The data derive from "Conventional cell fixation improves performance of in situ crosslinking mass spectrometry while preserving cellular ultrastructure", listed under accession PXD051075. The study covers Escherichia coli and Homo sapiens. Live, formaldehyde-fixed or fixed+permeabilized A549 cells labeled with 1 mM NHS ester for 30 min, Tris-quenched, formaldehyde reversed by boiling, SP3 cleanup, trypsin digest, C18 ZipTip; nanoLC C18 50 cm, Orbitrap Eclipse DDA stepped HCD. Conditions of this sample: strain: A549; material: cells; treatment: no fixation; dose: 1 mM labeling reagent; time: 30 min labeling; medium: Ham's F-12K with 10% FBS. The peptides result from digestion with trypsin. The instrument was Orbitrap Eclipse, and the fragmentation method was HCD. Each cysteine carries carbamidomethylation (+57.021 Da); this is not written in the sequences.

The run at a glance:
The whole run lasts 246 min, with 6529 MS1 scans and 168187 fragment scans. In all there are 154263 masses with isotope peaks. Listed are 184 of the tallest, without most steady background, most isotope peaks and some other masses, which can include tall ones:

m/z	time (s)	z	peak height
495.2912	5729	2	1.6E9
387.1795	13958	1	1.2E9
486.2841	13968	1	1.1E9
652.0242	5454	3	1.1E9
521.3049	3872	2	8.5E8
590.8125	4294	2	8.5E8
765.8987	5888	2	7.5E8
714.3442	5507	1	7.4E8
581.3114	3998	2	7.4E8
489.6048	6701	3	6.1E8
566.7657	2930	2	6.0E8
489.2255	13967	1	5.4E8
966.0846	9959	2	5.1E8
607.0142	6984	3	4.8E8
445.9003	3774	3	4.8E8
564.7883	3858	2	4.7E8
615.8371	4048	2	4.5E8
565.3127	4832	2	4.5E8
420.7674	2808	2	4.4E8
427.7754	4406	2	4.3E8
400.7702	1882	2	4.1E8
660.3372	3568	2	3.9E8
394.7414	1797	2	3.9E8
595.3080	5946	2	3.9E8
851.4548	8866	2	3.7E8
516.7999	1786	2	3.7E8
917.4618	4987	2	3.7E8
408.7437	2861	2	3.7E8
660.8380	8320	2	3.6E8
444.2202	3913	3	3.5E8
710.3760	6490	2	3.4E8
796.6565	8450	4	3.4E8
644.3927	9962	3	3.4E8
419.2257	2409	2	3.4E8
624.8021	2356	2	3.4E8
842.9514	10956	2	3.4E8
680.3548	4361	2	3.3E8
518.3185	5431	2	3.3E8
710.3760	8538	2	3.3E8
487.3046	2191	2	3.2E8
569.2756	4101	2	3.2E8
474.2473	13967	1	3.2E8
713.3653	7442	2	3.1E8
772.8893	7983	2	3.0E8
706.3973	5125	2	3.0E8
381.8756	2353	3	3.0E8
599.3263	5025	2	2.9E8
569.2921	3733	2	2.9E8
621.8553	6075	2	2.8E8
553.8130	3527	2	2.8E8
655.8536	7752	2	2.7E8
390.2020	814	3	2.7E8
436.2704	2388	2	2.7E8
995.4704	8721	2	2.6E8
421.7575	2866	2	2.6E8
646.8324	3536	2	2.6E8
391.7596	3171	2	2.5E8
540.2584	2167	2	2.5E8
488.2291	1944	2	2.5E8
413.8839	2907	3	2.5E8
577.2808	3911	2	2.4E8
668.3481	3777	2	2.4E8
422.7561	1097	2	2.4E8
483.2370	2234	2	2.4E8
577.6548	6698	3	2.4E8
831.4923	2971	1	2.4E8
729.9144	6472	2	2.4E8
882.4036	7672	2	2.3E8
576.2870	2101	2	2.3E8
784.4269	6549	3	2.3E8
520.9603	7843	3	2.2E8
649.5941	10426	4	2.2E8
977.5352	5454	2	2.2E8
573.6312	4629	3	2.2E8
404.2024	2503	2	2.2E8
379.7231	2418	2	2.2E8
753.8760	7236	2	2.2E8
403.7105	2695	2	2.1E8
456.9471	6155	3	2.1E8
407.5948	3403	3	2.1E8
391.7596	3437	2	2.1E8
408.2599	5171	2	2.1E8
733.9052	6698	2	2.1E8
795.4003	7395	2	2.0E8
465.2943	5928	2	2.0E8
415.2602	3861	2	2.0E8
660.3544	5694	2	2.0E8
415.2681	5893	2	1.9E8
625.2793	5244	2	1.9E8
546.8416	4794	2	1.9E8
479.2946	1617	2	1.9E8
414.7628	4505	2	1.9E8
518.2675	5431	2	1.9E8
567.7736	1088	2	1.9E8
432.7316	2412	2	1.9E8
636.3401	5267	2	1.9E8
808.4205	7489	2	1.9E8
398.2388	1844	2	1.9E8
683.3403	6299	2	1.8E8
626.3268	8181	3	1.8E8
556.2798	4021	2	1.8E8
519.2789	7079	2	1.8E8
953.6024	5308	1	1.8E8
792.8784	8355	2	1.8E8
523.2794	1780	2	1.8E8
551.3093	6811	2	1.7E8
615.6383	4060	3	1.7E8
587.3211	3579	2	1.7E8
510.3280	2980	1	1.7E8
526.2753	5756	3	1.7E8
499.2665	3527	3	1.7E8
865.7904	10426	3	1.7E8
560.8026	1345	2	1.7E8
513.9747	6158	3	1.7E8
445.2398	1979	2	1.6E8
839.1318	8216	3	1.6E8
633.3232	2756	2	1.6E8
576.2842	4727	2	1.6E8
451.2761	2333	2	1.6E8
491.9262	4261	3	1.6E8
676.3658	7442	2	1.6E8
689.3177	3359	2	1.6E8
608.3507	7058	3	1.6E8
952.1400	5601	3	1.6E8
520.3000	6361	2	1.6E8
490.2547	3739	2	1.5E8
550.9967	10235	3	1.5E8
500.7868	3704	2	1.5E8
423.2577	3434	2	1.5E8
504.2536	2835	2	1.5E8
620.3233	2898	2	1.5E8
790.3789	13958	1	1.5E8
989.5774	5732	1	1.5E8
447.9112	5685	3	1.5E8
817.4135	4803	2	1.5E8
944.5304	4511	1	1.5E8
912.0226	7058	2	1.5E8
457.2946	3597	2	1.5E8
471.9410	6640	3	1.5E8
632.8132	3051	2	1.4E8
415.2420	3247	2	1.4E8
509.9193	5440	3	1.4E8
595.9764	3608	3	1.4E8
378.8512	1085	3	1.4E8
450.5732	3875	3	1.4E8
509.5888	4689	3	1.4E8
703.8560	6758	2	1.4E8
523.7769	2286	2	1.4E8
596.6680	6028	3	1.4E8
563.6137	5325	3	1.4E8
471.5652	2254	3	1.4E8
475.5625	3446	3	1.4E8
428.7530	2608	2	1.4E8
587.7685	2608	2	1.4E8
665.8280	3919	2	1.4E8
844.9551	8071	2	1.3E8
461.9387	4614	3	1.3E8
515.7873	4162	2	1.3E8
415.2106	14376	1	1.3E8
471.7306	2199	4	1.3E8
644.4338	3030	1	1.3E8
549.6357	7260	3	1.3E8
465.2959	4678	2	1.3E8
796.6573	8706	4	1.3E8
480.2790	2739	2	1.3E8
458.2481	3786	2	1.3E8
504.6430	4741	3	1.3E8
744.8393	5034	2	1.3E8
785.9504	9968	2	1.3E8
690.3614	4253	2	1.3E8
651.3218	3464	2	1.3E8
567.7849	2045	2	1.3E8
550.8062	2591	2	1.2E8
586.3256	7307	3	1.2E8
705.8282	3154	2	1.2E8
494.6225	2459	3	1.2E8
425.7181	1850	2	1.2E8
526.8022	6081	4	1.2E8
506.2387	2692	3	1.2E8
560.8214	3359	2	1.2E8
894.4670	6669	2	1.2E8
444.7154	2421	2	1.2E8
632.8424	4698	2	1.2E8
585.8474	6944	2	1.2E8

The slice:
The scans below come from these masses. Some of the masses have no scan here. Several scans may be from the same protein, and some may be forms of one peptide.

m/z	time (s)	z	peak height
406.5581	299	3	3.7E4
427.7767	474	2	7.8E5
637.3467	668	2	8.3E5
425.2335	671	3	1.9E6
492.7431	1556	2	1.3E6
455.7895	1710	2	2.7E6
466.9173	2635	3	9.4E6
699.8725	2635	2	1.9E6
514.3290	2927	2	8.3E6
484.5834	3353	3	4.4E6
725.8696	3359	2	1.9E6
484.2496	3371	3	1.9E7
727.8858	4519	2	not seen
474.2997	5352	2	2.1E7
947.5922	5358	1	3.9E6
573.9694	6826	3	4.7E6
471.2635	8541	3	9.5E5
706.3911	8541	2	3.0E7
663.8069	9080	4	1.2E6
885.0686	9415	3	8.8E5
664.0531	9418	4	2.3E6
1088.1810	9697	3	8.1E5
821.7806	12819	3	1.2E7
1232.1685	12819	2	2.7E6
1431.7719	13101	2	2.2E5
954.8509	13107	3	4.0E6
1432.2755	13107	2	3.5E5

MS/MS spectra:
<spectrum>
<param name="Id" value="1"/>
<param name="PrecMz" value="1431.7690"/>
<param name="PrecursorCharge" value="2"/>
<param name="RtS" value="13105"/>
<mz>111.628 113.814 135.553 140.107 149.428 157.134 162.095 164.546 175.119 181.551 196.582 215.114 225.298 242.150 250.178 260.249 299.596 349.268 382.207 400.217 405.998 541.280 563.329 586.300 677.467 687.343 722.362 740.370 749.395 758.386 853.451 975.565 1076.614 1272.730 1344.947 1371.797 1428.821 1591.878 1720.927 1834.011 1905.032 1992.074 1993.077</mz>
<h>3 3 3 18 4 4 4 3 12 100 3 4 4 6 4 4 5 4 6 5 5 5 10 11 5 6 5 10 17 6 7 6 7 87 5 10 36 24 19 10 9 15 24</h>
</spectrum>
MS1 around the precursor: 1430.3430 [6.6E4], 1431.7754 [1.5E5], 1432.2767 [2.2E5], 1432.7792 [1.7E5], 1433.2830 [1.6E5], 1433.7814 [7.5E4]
Peak annotations:
175.119,y1
242.150,internal-GK[Propionyl]
382.207,b4-H2O
400.217,b4
563.329,y5
586.300,b5
687.343,b6
740.370,b7-H2O
749.395,y7
758.386,b7
853.451,b8-H2O
975.565,y9
1076.614,y10
1272.730,y12
1371.797,y13
1428.821,y14
1591.878,y15
1720.927,y16
1834.011,y17
1905.032,y18
1992.074,y19
1993.077,y19 iso1
Likeliest peptide: GTGK[Propionyl]WTAISALEYGVPVTLIGEAVFAR
ID confidence: 90%
Protein: 6-phosphogluconate dehydrogenase, decarboxylating (PGD, P52209)

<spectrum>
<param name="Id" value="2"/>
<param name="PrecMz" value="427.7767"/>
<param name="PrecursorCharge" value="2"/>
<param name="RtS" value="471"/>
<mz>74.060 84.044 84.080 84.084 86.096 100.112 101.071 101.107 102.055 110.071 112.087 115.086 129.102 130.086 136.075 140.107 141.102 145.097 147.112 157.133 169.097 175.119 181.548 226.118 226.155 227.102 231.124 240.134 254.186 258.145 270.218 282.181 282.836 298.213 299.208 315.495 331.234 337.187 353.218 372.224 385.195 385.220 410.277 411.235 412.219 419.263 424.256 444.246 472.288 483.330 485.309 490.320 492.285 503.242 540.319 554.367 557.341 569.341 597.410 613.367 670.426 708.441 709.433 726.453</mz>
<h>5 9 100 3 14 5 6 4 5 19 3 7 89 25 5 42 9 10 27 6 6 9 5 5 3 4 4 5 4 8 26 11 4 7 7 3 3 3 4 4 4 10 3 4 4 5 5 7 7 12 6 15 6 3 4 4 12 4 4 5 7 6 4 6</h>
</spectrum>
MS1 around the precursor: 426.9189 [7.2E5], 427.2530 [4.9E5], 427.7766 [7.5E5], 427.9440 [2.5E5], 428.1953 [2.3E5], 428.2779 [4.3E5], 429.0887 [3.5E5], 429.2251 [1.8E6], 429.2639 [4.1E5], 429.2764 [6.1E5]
Peak annotations:
84.044,imm(Q-NH3)
84.080,imm(K-NH3)
86.096,imm(L/I)
101.071,imm(Q)
101.107,imm(K)
129.102,y1-H2O
130.086,y1-NH3
147.112,y1
157.133,a1
258.145,y2-NH3
270.218,a2
282.181,b5-NH3^2
298.213,b2
299.208,internal-LKG
372.224,y3
411.235,y4-H2O
412.219,y4-NH3
419.263,prec-NH3^2
483.330,b4
540.319,y5-NH3
557.341,y5
670.426,y6
708.441,b6
Likeliest peptide: K[Propionyl]LKGPQK
ID confidence: 90%
Protein: 6-phosphogluconate dehydrogenase, decarboxylating (PGD, P52209)

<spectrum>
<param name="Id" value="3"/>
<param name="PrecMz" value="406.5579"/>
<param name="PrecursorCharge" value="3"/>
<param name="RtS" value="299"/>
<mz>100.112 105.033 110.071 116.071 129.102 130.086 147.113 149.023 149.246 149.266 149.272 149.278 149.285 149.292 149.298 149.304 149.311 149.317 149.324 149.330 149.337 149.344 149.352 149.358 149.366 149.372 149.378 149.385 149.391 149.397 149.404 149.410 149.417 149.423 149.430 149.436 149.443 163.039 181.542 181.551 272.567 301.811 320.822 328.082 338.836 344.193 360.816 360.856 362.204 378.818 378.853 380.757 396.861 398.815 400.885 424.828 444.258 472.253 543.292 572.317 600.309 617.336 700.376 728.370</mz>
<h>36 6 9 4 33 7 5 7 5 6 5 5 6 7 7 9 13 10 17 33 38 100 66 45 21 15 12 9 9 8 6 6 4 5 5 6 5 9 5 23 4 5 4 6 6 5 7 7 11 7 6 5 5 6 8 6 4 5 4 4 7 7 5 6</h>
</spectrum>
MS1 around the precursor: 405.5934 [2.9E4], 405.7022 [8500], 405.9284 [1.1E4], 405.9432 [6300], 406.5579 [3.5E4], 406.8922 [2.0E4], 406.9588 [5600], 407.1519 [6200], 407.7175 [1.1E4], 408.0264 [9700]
Peak annotations:
129.102,y1-H2O
130.086,y1-NH3
147.113,y1
344.193,y4-H2O
362.204,y4
400.885,prec-NH3^3
444.258,a4
472.253,b4
543.292,b5
572.317,a6
600.309,b6
700.376,a7
728.370,b7
Likeliest peptide: IRDSAGQKGTGK
ID confidence: 90%
Protein: 6-phosphogluconate dehydrogenase, decarboxylating (PGD, P52209)

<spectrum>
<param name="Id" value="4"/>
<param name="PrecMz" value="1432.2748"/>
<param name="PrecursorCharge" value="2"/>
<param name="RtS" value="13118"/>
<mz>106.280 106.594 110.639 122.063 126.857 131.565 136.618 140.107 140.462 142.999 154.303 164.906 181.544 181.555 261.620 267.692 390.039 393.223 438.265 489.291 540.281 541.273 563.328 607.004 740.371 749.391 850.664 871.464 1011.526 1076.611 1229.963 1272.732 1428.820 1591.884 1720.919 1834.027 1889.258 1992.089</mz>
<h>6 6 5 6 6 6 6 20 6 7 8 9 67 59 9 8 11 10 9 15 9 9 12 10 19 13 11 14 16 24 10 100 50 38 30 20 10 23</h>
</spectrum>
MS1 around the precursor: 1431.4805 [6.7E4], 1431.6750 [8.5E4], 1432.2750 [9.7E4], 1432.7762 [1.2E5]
Peak annotations:
393.223,y3
563.328,y5
740.371,b7-H2O
749.391,y7
871.464,b8
1011.526,b10-H2O
1076.611,y10
1272.732,y12
1428.820,y14
1591.884,y15
1720.919,y16
1834.027,y17
1992.089,y19
Likeliest peptide: GTGK[Propionyl]WTAISALEYGVPVTLIGEAVFAR via the M+1 peak
ID confidence: 40%
Protein: 6-phosphogluconate dehydrogenase, decarboxylating (PGD, P52209), if the peptide is right

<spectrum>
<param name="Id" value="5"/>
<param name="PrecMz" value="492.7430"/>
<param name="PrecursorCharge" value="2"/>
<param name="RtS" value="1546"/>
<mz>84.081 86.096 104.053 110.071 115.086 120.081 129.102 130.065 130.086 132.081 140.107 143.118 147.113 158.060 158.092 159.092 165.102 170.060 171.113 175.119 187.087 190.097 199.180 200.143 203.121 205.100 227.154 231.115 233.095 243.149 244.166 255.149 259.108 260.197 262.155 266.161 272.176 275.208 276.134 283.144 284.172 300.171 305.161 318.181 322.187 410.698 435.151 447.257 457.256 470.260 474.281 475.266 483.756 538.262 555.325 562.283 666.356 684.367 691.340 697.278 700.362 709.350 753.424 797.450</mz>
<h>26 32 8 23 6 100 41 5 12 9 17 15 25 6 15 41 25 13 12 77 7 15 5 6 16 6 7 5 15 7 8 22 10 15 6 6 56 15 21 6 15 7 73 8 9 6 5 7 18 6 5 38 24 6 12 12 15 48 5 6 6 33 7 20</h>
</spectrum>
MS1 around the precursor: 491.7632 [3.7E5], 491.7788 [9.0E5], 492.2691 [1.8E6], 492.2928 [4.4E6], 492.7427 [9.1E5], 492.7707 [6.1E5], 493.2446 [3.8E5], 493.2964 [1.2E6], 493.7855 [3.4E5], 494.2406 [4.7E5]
Peak annotations:
84.081,imm(K-NH3)
120.081,imm(F)
129.102,y1-H2O
130.086,y1-NH3
147.113,y1
259.108,b2-NH3
275.208,y2
276.134,b2
410.698,y7-NH3^2
435.151,internal-FDGD
447.257,y4
562.283,y5
691.340,y6-H2O
709.350,y6
Likeliest peptide: FQFDGDKK
ID confidence: 99%
Protein: 6-phosphogluconate dehydrogenase, decarboxylating (PGD, P52209)

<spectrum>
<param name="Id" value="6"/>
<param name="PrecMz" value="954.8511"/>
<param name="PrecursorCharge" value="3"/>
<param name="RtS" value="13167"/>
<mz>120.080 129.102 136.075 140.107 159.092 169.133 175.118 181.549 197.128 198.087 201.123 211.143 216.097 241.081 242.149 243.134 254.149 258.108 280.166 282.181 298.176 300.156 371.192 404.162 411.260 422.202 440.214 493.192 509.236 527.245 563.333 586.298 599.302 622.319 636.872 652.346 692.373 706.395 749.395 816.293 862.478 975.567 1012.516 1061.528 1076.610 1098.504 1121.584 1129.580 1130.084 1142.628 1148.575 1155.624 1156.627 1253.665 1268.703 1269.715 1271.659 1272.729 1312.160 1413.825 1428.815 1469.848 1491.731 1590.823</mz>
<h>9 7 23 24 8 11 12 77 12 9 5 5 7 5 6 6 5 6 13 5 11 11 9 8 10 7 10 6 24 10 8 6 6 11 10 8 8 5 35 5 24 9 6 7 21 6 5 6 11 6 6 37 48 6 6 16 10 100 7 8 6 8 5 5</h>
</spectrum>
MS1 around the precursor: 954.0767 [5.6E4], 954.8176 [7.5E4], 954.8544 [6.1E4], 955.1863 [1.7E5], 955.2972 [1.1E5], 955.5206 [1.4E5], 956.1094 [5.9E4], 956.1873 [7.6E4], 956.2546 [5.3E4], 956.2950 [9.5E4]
Same neutral mass as scan 1, in a different charge state. Shared peaks include scan 1's b5, y1, y5, y7, y9, y10, y12 and y14.
Peak annotations:
120.080,imm(F)
136.075,imm(Y)
159.092,imm(W)
169.133,internal-VP-CO
175.118,y1
197.128,internal-VP
198.087,b3-H2O
201.123,internal-IS
216.097,b3
242.149,internal-GK[Propionyl]
243.134,internal-LE
254.149,internal-GVP
258.108,internal-GEA
280.166,internal-PVT-H2O
298.176,internal-PVT
300.156,internal-IGE
371.192,internal-IGEA
411.260,internal-PVTL
563.333,y5
586.298,b5
636.872,y12^2
692.373,y6
706.395,y14-NH3^2
749.395,y7
862.478,y8
975.567,y9
1012.516,b10-NH3
1076.610,y10
1142.628,b11
1253.665,b12-H2O
1271.659,b12
1272.729,y12
1428.815,y14
1491.731,b14
1590.823,b15
Likeliest peptide: GTGK[Propionyl]WTAISALEYGVPVTLIGEAVFAR
ID confidence: 80%
Protein: 6-phosphogluconate dehydrogenase, decarboxylating (PGD, P52209), if the peptide is right

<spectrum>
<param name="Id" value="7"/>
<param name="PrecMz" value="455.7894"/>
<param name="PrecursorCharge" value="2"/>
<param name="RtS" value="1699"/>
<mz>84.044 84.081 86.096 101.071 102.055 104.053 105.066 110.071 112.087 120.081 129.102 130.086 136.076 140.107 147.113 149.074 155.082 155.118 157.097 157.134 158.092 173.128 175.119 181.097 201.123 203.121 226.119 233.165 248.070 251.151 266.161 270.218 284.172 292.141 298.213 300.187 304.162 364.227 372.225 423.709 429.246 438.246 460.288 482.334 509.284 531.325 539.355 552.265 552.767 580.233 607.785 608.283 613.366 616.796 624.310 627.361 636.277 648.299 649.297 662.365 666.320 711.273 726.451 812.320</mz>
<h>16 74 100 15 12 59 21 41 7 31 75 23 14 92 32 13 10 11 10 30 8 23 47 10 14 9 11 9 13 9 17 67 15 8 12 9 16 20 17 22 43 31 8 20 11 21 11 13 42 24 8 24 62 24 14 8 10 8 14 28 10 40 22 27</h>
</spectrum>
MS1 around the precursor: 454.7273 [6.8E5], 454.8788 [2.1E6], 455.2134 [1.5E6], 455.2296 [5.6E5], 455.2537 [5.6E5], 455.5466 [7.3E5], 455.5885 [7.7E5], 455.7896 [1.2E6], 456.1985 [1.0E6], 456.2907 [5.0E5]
Compared with scan 2, this peptide measures about 56.03 Da heavier. Shared peaks include scan 2's b2, y1 and y3. Moved by the same mass: scan 2's b4 to 539.355, y5 to 613.366, y6 to 726.451.
Peak annotations:
84.044,imm(Q-NH3)
84.081,imm(K-NH3)
86.096,imm(L/I)
101.071,imm(Q)
129.102,y1-H2O
130.086,y1-NH3
147.113,y1
157.134,a1
270.218,a2
298.213,b2
372.225,y3
429.246,y4
482.334,b3
539.355,b4
613.366,y5
726.451,y6
Likeliest peptide: K[Propionyl]LK[Propionyl]GPQK
ID confidence: 90%
Protein: 6-phosphogluconate dehydrogenase, decarboxylating (PGD, P52209)

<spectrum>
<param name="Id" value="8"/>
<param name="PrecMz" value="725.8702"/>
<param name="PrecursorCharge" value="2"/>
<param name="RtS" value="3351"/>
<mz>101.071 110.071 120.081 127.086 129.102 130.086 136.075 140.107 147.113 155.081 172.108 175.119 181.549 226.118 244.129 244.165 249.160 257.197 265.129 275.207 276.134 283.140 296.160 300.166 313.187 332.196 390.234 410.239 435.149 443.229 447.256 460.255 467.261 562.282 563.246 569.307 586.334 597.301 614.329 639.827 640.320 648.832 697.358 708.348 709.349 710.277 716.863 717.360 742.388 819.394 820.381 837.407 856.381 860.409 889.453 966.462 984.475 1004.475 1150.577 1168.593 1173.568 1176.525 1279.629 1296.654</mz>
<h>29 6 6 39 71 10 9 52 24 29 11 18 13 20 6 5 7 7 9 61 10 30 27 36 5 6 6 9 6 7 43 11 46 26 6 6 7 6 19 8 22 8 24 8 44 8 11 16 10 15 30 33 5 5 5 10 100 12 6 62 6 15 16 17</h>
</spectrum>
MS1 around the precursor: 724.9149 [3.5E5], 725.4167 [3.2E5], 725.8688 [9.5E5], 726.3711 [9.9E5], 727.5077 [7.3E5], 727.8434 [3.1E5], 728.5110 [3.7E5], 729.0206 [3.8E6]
Compared with scan 5, the neutral mass is about 466.25 Da heavier. The peaks in common include that scan's y1, y2, y4, y5 and y6. Shifted by that mass: that scan's b2 to 742.388 (b6 here).
Peak annotations:
101.071,imm(Q)
120.081,imm(F)
127.086,a2
129.102,y1-H2O
130.086,y1-NH3
147.113,y1
155.081,b2
226.118,internal-PQ
244.129,internal-DK
257.197,y2-H2O
265.129,b3-H2O
275.207,y2
276.134,internal-FQ
283.140,b3
313.187,internal-QK[Propionyl]
332.196,internal-K[Propionyl]F
390.234,y3
410.239,internal-PQK[Propionyl]
435.149,internal-FDGD
447.256,y4
460.255,internal-QK[Propionyl]F
467.261,b4
562.282,y5
586.334,a5
597.301,b5-NH3
614.329,b5
639.827,y10-H2O^2
640.320,y10-NH3^2
648.832,y10^2
697.358,y11^2
709.349,y6
716.863,prec-H2O^2
717.360,prec-NH3^2
742.388,b6
819.394,y7-H2O
820.381,y7-NH3
837.407,y7
889.453,b7
966.462,y8-H2O
984.475,y8
1004.475,b8
1150.577,y9-H2O
1168.593,y9
1176.525,b10
1279.629,y10-NH3
1296.654,y10
Likeliest peptide: GPQK[Propionyl]FQFDGDKK
ID confidence: 90%
Protein: 6-phosphogluconate dehydrogenase, decarboxylating (PGD, P52209)

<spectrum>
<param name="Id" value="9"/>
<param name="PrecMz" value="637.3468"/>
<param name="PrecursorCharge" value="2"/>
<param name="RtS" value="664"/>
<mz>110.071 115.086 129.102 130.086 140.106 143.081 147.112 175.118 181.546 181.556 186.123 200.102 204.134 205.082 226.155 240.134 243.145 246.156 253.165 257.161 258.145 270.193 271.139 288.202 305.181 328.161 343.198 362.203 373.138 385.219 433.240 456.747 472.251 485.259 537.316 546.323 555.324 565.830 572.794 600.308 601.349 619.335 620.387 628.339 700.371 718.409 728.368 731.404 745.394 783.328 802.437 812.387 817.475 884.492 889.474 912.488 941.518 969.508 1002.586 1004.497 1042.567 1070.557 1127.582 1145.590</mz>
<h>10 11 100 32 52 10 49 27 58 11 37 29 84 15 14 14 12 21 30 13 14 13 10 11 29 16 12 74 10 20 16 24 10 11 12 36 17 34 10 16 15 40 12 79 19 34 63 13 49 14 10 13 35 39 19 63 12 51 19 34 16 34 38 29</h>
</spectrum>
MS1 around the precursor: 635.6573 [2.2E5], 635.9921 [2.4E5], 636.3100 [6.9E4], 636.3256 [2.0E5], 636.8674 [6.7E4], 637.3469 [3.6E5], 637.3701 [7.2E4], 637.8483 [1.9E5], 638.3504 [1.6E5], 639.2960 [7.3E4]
Compared with scan 3, the neutral mass is about 56.03 Da heavier. Shared peaks include that scan's b4, b6, b7, y1 and y4.
Peak annotations:
129.102,y1-H2O
130.086,y1-NH3
147.112,y1
186.123,y2-H2O
204.134,y2
253.165,b2-NH3
270.193,b2
305.181,y3
343.198,internal-K[Propionyl]GT
362.203,y4
385.219,b3
456.747,b8^2
472.251,b4
485.259,b9^2
546.323,y5
600.308,b6
628.339,prec-H2O^2
700.371,a7
728.368,b7
731.404,y7
802.437,y8
884.492,a8
889.474,y9
912.488,b8
941.518,a9
969.508,b9
1004.497,y10
1042.567,a10
1070.557,b10
1127.582,b11
Likeliest peptide: IRDSAGQK[Propionyl]GTGK
ID confidence: 90%
Protein: 6-phosphogluconate dehydrogenase, decarboxylating (PGD, P52209)

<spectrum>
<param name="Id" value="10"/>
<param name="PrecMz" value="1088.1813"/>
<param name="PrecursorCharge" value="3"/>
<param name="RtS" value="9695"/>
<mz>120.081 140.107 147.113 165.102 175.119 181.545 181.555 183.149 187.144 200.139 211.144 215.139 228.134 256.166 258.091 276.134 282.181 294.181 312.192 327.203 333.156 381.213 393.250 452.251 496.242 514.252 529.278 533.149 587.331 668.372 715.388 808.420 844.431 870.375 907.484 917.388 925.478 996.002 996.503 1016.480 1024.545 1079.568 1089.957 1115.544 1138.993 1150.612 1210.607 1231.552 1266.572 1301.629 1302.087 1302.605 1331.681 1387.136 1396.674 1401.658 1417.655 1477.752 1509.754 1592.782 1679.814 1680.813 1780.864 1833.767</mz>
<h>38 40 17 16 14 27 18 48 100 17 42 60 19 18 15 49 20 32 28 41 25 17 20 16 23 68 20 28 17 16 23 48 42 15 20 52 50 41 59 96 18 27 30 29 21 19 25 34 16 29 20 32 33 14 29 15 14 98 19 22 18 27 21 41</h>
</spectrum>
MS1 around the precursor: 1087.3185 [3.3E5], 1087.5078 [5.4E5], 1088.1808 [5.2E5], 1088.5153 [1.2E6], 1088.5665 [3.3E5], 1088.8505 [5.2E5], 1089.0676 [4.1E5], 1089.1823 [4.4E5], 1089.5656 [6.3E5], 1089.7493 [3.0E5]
Peak annotations:
120.081,imm(F)
147.113,y1
187.144,a2
215.139,b2
256.166,internal-IAA
327.203,internal-AAK[Propionyl]
333.156,internal-FQG
393.250,y3
529.278,b5-H2O
533.149,internal-PCCD
587.331,y5
715.388,y7
844.431,y8
917.388,y16^2
1016.480,y10
1115.544,y11
1138.993,y21^2
1266.572,y23^2
1301.629,y12
1302.087,y24^2
1387.136,y26^2
1833.767,y16
Likeliest peptide: TIFQGIAAK[Propionyl]VGTGEPCCDWVGDEGAGHFVK
ID confidence: 40%
Protein: 6-phosphogluconate dehydrogenase, decarboxylating (PGD, P52209), if the peptide is right

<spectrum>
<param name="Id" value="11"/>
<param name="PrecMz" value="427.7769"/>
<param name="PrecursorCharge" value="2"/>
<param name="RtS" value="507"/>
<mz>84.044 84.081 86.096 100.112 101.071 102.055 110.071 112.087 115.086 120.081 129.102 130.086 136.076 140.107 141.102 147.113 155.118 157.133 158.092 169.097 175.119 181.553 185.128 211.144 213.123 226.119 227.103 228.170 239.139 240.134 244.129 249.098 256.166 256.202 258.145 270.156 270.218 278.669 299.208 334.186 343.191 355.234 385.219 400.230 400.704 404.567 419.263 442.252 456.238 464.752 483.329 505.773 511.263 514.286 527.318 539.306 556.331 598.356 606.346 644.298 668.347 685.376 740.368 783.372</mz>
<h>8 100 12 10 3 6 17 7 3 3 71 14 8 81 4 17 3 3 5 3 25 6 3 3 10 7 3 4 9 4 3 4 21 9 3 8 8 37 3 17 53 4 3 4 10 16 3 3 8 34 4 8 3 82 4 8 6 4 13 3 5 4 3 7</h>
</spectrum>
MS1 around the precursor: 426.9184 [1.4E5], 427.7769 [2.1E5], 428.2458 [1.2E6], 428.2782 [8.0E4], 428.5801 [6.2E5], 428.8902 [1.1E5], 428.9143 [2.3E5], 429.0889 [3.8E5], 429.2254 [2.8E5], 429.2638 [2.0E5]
Peak annotations: nothing assigned
Likeliest peptide: no peptide assigned

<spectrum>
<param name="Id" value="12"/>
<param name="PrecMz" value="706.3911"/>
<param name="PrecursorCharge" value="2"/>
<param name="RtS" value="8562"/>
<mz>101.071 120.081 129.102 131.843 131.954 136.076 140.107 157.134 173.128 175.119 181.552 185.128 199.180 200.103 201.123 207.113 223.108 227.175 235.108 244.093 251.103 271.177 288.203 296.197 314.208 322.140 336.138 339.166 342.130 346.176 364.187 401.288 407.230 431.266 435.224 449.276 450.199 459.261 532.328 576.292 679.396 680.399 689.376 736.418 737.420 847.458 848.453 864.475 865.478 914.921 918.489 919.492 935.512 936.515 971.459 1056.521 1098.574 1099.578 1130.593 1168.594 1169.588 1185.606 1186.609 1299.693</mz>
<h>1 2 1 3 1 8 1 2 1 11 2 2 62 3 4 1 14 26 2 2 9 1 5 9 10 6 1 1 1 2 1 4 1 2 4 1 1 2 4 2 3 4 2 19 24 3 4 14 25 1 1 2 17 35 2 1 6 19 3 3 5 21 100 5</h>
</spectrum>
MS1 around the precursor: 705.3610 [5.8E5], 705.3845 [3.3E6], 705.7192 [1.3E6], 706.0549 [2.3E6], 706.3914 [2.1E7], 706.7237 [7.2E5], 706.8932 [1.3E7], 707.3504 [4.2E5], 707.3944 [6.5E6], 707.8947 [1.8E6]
Peak annotations:
101.071,imm(Q)
120.081,imm(F)
136.076,imm(Y)
173.128,internal-IS-CO
175.119,y1
199.180,a2
200.103,internal-AQ
201.123,internal-IS
207.113,internal-YA-CO
223.108,internal-SY-CO
227.175,b2
235.108,internal-YA
251.103,internal-SY
271.177,y2-NH3
288.203,y2
296.197,b3-H2O
314.208,b3
322.140,internal-SYA
336.138,internal-GFM
346.176,internal-ISY-H2O
364.187,internal-ISY
401.288,y3
435.224,internal-ISYA
450.199,internal-SYAQ
459.261,b4-H2O
532.328,y4
679.396,y5
736.418,y6
864.475,y7
918.489,y8-NH3
935.512,y8
1098.574,y9
1185.606,y10
Likeliest peptide: IISYAQGFMLLR
ID confidence: 99%
Protein: 6-phosphogluconate dehydrogenase, decarboxylating (PGD, P52209)

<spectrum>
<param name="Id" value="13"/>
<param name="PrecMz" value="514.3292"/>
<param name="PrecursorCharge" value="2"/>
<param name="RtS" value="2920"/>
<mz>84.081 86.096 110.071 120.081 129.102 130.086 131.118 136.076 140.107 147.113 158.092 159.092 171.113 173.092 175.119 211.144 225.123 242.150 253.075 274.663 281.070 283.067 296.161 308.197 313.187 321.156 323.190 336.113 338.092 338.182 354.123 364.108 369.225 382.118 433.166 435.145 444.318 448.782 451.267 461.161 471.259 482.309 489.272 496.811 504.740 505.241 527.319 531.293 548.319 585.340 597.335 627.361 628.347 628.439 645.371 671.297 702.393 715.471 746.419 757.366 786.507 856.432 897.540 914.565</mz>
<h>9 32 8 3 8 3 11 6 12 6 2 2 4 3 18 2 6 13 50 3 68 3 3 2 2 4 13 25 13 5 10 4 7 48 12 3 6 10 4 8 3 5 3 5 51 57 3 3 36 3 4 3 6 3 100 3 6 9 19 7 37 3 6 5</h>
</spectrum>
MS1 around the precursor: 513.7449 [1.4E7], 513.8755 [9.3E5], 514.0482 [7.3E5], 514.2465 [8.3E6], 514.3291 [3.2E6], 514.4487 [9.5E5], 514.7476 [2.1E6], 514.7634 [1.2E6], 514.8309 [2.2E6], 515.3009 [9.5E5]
Peak annotations:
84.081,imm(K-NH3)
86.096,imm(L/I)
129.102,y1-H2O
130.086,y1-NH3
147.113,y1
225.123,b2-NH3
242.150,b2
296.161,b3-NH3
313.187,b3
444.318,y3
448.782,y7-H2O^2
628.439,y4
715.471,y5
786.507,y6
897.540,y7-NH3
914.565,y7
Likeliest peptide: IQASK[Propionyl]K[Propionyl]LK
ID confidence: 90%
Protein: 6-phosphogluconate dehydrogenase, decarboxylating (PGD, P52209)

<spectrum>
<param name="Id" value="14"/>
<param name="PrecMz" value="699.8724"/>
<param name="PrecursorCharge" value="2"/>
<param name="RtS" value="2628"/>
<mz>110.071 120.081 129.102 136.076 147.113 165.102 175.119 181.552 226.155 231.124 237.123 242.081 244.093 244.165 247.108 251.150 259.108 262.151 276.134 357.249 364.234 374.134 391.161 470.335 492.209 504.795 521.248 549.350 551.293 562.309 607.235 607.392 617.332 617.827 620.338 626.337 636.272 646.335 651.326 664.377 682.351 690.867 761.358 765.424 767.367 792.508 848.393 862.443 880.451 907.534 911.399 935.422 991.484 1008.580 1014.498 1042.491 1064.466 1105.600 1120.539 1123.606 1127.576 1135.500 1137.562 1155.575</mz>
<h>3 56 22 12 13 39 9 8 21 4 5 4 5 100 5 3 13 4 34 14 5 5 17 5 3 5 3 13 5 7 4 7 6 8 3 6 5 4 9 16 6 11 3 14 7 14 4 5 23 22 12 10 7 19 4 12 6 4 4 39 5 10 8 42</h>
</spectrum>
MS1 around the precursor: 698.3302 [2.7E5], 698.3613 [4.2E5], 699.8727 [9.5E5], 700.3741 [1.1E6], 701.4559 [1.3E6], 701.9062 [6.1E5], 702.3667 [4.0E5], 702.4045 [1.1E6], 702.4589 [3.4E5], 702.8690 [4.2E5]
Peak annotations:
110.071,imm(H)
120.081,imm(F)
129.102,y1-H2O
147.113,y1
226.155,y2-H2O
244.093,internal-QD
244.165,y2
251.150,internal-HL
259.108,b2-NH3
276.134,b2
357.249,y3
364.234,internal-HLL
374.134,b3-NH3
391.161,b3
470.335,y4
492.209,b4
504.795,y9^2
562.309,y10^2
607.235,b5
607.392,y5
617.332,y11-H2O^2
617.827,y11-NH3^2
626.337,y11^2
690.867,prec-H2O^2
792.508,y7
907.534,y8
911.399,b8-H2O
1008.580,y9
1014.498,a9
1042.491,b9
1105.600,y10-H2O
1123.606,y10
1127.576,a10
1137.562,b10-H2O
1155.575,b10
Likeliest peptide: FQDTDGKHLLPK
ID confidence: 99%
Protein: 6-phosphogluconate dehydrogenase, decarboxylating (PGD, P52209)
Probably co-isolated: YTAESSDTLCPR (2+, m/z 700.31): y1 175.119, y5 646.335, y6 761.358, y7 848.393, y8 935.422, y9 1064.466, y10 1135.500

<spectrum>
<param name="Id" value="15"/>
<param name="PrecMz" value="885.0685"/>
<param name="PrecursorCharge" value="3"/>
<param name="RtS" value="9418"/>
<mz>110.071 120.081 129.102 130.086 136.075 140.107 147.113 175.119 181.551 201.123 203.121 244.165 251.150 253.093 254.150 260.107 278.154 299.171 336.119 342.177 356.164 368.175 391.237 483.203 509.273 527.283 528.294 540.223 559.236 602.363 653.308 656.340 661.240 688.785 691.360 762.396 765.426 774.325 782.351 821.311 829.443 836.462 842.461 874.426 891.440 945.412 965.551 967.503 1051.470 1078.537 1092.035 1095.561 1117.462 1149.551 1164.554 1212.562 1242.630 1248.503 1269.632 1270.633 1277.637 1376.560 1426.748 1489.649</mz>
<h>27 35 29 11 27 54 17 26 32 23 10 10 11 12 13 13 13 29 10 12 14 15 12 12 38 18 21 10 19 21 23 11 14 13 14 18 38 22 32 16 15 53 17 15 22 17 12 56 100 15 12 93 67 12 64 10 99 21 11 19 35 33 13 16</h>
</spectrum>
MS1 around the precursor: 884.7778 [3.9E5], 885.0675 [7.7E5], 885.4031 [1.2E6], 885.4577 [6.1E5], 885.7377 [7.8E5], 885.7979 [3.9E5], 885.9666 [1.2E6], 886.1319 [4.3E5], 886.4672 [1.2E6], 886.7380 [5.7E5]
Peak annotations:
110.071,imm(H)
129.102,y1-H2O
130.086,y1-NH3
136.075,imm(Y)
147.113,y1
203.121,a2
251.150,internal-HL
253.093,internal-HN[Deamidated]
260.107,internal-MQ
278.154,y2
336.119,internal-YGD
368.175,b3
391.237,y3
483.203,b4
528.294,y4
540.223,b5
559.236,b10^2
653.308,b6
688.785,b12^2
691.360,y5
762.396,y6
782.351,b7
891.440,y7
945.412,b8
1051.470,y8
1117.462,b10
1164.554,y9
1248.503,b11
1277.637,y10
1376.560,b12
1489.649,b13
Likeliest peptide: MVHN[Deamidated]GIEYGDMQLICEAYHLMK
ID confidence: 99%
Protein: 6-phosphogluconate dehydrogenase, decarboxylating (PGD, P52209)

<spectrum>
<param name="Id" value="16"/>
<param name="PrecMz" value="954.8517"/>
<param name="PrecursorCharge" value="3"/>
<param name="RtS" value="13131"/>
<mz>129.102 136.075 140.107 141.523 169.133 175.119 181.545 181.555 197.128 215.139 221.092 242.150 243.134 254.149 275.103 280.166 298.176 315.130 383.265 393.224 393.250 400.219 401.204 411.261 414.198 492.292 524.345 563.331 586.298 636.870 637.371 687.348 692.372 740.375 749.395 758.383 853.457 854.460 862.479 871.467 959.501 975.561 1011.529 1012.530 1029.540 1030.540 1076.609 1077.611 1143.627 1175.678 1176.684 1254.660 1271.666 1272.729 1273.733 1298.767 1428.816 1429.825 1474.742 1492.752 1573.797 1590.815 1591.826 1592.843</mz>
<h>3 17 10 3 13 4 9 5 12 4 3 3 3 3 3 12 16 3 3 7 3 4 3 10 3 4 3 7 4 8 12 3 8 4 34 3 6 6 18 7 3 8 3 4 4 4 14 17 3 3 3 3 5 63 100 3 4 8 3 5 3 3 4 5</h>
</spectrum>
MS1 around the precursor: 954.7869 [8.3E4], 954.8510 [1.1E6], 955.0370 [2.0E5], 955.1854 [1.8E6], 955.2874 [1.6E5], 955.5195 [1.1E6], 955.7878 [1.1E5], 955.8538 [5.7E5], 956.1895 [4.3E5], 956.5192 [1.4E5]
The same neutral mass as scan 1, at another charge and at about the same time. Recurring here: scan 1's b7, y1, y5, y7, y9, y10, y12 and y14.
Peak annotations:
136.075,imm(Y)
169.133,internal-VP-CO
175.119,y1
197.128,internal-VP
215.139,internal-TL
221.092,internal-YG
242.150,internal-GK[Propionyl]
243.134,internal-LE
254.149,internal-GVP
280.166,internal-PVT-H2O
298.176,internal-PVT
393.224,y3
400.219,b4
401.204,internal-SALE
411.261,internal-PVTL
492.292,y4
524.345,internal-PVTLI
563.331,y5
586.298,b5
636.870,y12^2
637.371,y12^2 iso1
687.348,b6
692.372,y6
740.375,b7-H2O
749.395,y7
758.383,b7
853.457,b8-H2O
854.460,b8-H2O iso1
862.479,y8
871.467,b8
975.561,y9
1011.529,b10-H2O
1012.530,b10-H2O iso1
1029.540,b10
1030.540,b10 iso1
1076.609,y10
1077.611,y10 iso1
1175.678,y11
1176.684,y11 iso1
1271.666,b12
1272.729,y12
1428.816,y14
1573.797,b15-NH3
1590.815,b15
1591.826,b15 iso1
1592.843,b15 iso2
Likeliest peptide: GTGK[Propionyl]WTAISALEYGVPVTLIGEAVFAR
ID confidence: 90%
Protein: 6-phosphogluconate dehydrogenase, decarboxylating (PGD, P52209)

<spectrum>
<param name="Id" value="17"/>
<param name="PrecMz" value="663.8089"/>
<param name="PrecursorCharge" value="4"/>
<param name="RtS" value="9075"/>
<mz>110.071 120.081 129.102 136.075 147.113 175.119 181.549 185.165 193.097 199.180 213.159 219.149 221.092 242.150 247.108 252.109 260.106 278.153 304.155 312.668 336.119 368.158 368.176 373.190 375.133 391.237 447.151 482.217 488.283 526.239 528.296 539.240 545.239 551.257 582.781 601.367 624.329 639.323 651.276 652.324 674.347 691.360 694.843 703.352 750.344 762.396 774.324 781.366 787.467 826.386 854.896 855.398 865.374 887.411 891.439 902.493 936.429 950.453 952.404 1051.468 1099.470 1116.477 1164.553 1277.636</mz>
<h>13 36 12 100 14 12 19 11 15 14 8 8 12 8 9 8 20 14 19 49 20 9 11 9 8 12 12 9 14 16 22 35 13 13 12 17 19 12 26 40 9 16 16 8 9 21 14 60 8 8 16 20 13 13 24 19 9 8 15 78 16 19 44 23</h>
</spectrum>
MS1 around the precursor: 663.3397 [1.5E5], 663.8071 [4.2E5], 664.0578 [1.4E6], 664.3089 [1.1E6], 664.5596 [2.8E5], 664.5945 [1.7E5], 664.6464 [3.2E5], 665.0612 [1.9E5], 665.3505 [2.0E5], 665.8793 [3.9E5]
Against scan 15, the neutral mass is about 0.98 Da lighter. The peaks in common include that scan's y3, y4, y5, y6, y7, y8, y9 and y10. Moved by the same mass: scan 15's b4 to 482.217, b5 to 539.240, b6 to 652.324, b7 to 781.366, b10 to 1116.477.
Peak annotations:
110.071,imm(H)
129.102,y1-H2O
136.075,imm(Y)
147.113,y1
193.097,internal-YG-CO
221.092,internal-YG
242.150,internal-QL
252.109,internal-HN
260.106,internal-MQ
278.153,y2
336.119,internal-YGD
368.176,b3
373.190,y6-NH3^2
375.133,internal-DMQ
391.237,y3
482.217,b4
526.239,y8^2
528.296,y4
539.240,b5
551.257,y13^3
582.781,y9^2
624.329,a6
639.323,y10^2
652.324,b6
691.360,y5
694.843,y11-NH3^2
703.352,y11^2
762.396,y6
781.366,b7
826.386,y13^2
854.896,y14^2
855.398,y14^2 iso1
891.439,y7
936.429,y15^2
1051.468,y8
1116.477,b10
1164.553,y9
1277.636,y10
Likeliest peptide: MVHNGIEYGDMQLICEAYHLMK
ID confidence: 99%
Protein: 6-phosphogluconate dehydrogenase, decarboxylating (PGD, P52209)

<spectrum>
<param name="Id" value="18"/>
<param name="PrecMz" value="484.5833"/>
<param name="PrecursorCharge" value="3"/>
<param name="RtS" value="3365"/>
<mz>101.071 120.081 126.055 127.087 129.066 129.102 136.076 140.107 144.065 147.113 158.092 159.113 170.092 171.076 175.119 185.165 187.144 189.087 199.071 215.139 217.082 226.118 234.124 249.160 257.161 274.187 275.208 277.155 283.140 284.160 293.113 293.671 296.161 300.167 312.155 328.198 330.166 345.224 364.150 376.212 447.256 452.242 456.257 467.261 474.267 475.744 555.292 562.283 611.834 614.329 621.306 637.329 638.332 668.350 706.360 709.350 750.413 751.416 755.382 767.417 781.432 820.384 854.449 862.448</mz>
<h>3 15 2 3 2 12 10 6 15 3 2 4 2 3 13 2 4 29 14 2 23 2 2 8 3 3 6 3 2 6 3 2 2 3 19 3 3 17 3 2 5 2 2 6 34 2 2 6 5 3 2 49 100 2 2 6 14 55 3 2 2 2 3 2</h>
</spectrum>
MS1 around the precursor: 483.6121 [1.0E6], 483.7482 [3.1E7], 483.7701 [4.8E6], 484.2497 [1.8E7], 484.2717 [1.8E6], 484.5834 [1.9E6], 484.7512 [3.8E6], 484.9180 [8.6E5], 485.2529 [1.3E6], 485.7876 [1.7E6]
Peak annotations:
101.071,imm(Q)
120.081,imm(F)
127.087,a2
129.102,y1-H2O
147.113,y1
275.208,y2
283.140,b3
447.256,y4
467.261,b4
562.283,y5
614.329,b5
709.350,y6
820.384,y7-NH3
Likeliest peptide: GPQK[Propionyl]FQFDGDKK via the M+1 peak
ID confidence: 40%
Protein: 6-phosphogluconate dehydrogenase, decarboxylating (PGD, P52209), if the peptide is right

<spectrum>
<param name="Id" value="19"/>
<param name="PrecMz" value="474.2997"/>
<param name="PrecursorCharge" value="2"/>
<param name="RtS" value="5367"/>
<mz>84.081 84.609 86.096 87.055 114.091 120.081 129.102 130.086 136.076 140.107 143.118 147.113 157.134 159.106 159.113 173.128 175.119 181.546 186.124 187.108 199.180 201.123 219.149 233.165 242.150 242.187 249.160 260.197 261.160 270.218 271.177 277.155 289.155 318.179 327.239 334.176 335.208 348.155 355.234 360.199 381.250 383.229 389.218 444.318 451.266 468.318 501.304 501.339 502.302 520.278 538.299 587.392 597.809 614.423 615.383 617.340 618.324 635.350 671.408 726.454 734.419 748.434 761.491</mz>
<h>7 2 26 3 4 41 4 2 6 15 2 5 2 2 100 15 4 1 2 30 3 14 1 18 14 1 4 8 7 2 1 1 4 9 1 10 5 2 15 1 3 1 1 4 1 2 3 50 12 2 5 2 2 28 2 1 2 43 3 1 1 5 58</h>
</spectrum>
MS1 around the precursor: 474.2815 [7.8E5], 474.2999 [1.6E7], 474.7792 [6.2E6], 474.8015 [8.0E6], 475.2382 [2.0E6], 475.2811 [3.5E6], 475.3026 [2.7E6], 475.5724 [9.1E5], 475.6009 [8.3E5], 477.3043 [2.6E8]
Peak annotations:
84.081,imm(K-NH3)
86.096,imm(L/I)
120.081,imm(F)
129.102,y1-H2O
130.086,y1-NH3
147.113,y1
159.113,a2
187.108,b2
233.165,internal-FL-CO
242.150,internal-GK[Propionyl]
242.187,y2-H2O
260.197,y2
261.160,internal-FL
318.179,internal-FLG
334.176,b3
355.234,internal-LGK[Propionyl]
381.250,y6^2
444.318,y3
468.318,internal-LGK[Propionyl]I
501.339,y4
502.302,internal-FLGK[Propionyl]
614.423,y5
761.491,y6
Likeliest peptide: SVFLGK[Propionyl]IK
ID confidence: 90%
Protein: 6-phosphogluconate dehydrogenase, decarboxylating (PGD, P52209)

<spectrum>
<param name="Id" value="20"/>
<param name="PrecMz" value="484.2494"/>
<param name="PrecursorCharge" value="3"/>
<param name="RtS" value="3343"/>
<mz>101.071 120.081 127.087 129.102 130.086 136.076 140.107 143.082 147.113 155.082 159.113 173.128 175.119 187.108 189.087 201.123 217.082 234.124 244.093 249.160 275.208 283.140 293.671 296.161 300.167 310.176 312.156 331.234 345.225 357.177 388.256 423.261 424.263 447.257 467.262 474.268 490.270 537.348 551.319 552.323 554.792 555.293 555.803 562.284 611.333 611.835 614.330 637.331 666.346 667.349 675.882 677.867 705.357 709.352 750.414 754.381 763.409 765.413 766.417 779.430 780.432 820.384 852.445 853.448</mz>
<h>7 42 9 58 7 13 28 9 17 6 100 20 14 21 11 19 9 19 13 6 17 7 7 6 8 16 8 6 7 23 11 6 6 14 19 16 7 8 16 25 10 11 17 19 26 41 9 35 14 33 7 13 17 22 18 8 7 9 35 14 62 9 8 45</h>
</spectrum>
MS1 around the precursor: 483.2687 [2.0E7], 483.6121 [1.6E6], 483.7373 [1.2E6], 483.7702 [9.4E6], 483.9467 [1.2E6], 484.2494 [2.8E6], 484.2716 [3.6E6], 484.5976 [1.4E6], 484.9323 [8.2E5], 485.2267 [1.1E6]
Same neutral mass as scan 8, in a different charge state and at about the same time. The peaks in common include that scan's b3, b4, b5, y1, y2, y4, y5 and y6.
Peak annotations:
101.071,imm(Q)
120.081,imm(F)
127.087,a2
129.102,y1-H2O
130.086,y1-NH3
147.113,y1
155.082,b2
187.108,y3-NH3^2
275.208,y2
283.140,b3
447.257,y4
467.262,b4
562.284,y5
614.330,b5
709.352,y6
820.384,y7-NH3
Likeliest peptide: GPQK[Propionyl]FQFDGDKK
ID confidence: 90%
Protein: 6-phosphogluconate dehydrogenase, decarboxylating (PGD, P52209)

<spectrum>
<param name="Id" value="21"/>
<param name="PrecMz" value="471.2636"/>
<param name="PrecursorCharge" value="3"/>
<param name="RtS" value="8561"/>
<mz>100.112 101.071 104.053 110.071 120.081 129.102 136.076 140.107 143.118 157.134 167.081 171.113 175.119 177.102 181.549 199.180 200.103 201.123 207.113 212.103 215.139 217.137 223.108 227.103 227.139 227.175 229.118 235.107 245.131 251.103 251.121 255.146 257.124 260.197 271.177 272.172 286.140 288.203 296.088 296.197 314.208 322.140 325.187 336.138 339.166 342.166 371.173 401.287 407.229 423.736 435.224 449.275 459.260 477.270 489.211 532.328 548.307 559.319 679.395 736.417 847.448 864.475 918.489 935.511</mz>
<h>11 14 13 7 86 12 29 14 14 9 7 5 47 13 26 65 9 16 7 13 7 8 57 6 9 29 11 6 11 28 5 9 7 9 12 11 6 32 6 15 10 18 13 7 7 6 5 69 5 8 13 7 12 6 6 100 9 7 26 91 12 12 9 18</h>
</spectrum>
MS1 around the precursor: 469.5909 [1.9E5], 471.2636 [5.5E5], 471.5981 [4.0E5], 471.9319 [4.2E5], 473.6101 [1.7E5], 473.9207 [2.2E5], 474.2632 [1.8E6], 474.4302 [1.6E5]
The same neutral mass as scan 12, in a different charge state and at about the same time. Shared peaks include that scan's y1, y2, y3, y4, y5, y6, y7 and y8.
Peak annotations:
101.071,imm(Q)
104.053,imm(M)
120.081,imm(F)
136.076,imm(Y)
175.119,y1
199.180,a2
200.103,internal-AQ
201.123,internal-IS
207.113,internal-YA-CO
217.137,internal-ML-CO
223.108,internal-SY-CO
227.175,b2
235.107,internal-YA
245.131,internal-ML
251.103,internal-SY
257.124,internal-AQG
271.177,y2-NH3
288.203,y2
296.197,b3-H2O
314.208,b3
322.140,internal-SYA
336.138,internal-GFM
401.287,y3
435.224,internal-ISYA
449.275,a4
459.260,b4-H2O
477.270,b4
532.328,y4
548.307,b5
679.395,y5
736.417,y6
847.448,y7-NH3
864.475,y7
918.489,y8-NH3
935.511,y8
Likeliest peptide: IISYAQGFMLLR
ID confidence: 99%
Protein: 6-phosphogluconate dehydrogenase, decarboxylating (PGD, P52209)

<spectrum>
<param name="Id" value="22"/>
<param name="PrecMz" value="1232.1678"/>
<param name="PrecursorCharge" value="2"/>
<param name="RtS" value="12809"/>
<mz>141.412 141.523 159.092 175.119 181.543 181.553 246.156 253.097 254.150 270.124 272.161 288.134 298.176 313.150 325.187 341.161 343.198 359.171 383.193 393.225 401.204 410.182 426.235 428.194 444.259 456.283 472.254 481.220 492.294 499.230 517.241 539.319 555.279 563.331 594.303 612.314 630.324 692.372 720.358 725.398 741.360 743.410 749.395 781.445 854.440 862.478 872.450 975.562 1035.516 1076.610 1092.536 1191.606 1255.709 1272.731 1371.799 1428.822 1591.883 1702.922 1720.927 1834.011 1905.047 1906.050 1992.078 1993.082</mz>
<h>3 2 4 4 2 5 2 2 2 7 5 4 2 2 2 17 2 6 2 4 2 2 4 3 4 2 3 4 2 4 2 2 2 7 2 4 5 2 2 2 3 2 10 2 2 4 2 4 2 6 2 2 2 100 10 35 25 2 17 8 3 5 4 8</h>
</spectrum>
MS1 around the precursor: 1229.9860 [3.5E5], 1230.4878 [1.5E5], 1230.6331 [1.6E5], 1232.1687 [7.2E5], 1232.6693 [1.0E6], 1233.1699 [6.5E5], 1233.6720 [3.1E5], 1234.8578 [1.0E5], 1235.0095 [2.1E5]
Relative to scan 1, the neutral mass is about 399.20 Da lighter. Shared peaks include scan 1's y12, y13, y14, y15, y16, y17, y18 and y19. Moved by the same mass: that scan's b6 to 288.134 (b2 here).
Peak annotations:
159.092,imm(W)
175.119,y1
246.156,y2
254.150,internal-GVP
270.124,b2-H2O
272.161,internal-AIS
288.134,b2
298.176,internal-PVT
341.161,b3-H2O
343.198,internal-AISA
359.171,b3
393.225,y3
401.204,internal-SALE
444.259,a4
472.254,b4
492.294,y4
563.331,y5
612.314,b6-H2O
630.324,b6
692.372,y6
725.398,b7-H2O
743.410,b7
749.395,y7
854.440,b8-H2O
862.478,y8
872.450,b8
975.562,y9
1035.516,b9
1076.610,y10
1092.536,b10
1191.606,b11
1255.709,y12-NH3
1272.731,y12
1371.799,y13
1428.822,y14
1591.883,y15
1702.922,y16-H2O
1720.927,y16
1834.011,y17
1905.047,y18
1906.050,y18 iso1
1992.078,y19
1993.082,y19 iso1
Likeliest peptide: WTAISALEYGVPVTLIGEAVFAR
ID confidence: 99%
Protein: 6-phosphogluconate dehydrogenase, decarboxylating (PGD, P52209)

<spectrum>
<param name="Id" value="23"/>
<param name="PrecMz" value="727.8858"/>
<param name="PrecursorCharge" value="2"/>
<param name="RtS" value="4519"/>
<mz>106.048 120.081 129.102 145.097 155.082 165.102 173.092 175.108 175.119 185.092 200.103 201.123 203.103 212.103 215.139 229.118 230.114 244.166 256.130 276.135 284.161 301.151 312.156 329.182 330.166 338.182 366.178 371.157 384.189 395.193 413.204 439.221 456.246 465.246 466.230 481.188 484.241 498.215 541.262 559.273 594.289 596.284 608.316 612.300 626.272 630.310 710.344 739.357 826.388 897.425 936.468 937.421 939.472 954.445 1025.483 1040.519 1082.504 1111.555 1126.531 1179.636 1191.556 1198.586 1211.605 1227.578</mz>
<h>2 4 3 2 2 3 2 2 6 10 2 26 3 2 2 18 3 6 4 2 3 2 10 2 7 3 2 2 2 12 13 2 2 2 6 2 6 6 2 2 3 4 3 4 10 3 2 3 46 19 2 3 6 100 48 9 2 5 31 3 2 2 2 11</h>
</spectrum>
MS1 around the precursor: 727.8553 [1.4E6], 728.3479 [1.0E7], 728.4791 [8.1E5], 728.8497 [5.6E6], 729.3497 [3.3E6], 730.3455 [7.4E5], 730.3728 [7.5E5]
Peak annotations: nothing assigned
Likeliest peptide: no confident match

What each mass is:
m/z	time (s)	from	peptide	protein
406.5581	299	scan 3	IRDSAGQKGTGK	PGD
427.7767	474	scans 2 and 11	K[Propionyl]LKGPQK	PGD
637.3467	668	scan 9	IRDSAGQK[Propionyl]GTGK	PGD
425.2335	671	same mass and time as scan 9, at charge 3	IRDSAGQK[Propionyl]GTGK	PGD
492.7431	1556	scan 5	FQFDGDKK	PGD
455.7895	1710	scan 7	K[Propionyl]LK[Propionyl]GPQK	PGD
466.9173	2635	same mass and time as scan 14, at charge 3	FQDTDGKHLLPK	PGD
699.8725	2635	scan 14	FQDTDGKHLLPK	PGD
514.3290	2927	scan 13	IQASK[Propionyl]K[Propionyl]LK	PGD
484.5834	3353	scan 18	GPQK[Propionyl]FQFDGDKK via the M+1 peak (only a guess)	PGD, if the peptide is right
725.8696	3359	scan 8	GPQK[Propionyl]FQFDGDKK	PGD
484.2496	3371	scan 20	GPQK[Propionyl]FQFDGDKK	PGD
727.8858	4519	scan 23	unlabelled	-
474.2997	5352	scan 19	SVFLGK[Propionyl]IK	PGD
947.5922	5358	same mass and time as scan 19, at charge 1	SVFLGK[Propionyl]IK	PGD
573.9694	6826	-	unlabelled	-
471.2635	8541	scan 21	IISYAQGFMLLR	PGD
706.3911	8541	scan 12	IISYAQGFMLLR	PGD
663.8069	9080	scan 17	MVHNGIEYGDMQLICEAYHLMK	PGD
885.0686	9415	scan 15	MVHN[Deamidated]GIEYGDMQLICEAYHLMK	PGD
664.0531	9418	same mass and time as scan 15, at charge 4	MVHN[Deamidated]GIEYGDMQLICEAYHLMK	PGD
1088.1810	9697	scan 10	TIFQGIAAK[Propionyl]VGTGEPCCDWVGDEGAGHFVK (only a guess)	PGD, if the peptide is right
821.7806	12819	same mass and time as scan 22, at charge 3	WTAISALEYGVPVTLIGEAVFAR	PGD
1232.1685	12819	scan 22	WTAISALEYGVPVTLIGEAVFAR	PGD
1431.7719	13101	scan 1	GTGK[Propionyl]WTAISALEYGVPVTLIGEAVFAR	PGD
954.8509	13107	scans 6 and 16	GTGK[Propionyl]WTAISALEYGVPVTLIGEAVFAR	PGD
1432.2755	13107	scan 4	GTGK[Propionyl]WTAISALEYGVPVTLIGEAVFAR via the M+1 peak (only a guess)	PGD, if the peptide is right

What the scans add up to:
- Scans 1, 2, 3, 5, 7, 8, 9, 12, 13, 14, 15, 16, 17, 19, 20, 21 and 22: 11 peptides of 6-phosphogluconate dehydrogenase, decarboxylating (PGD, P52209). These scans cover residues 185-206, 242-288, 298-317, 332-343 and 370-377 of its 483 residues. Scans 4, 6, 10 and 18 may belong here too.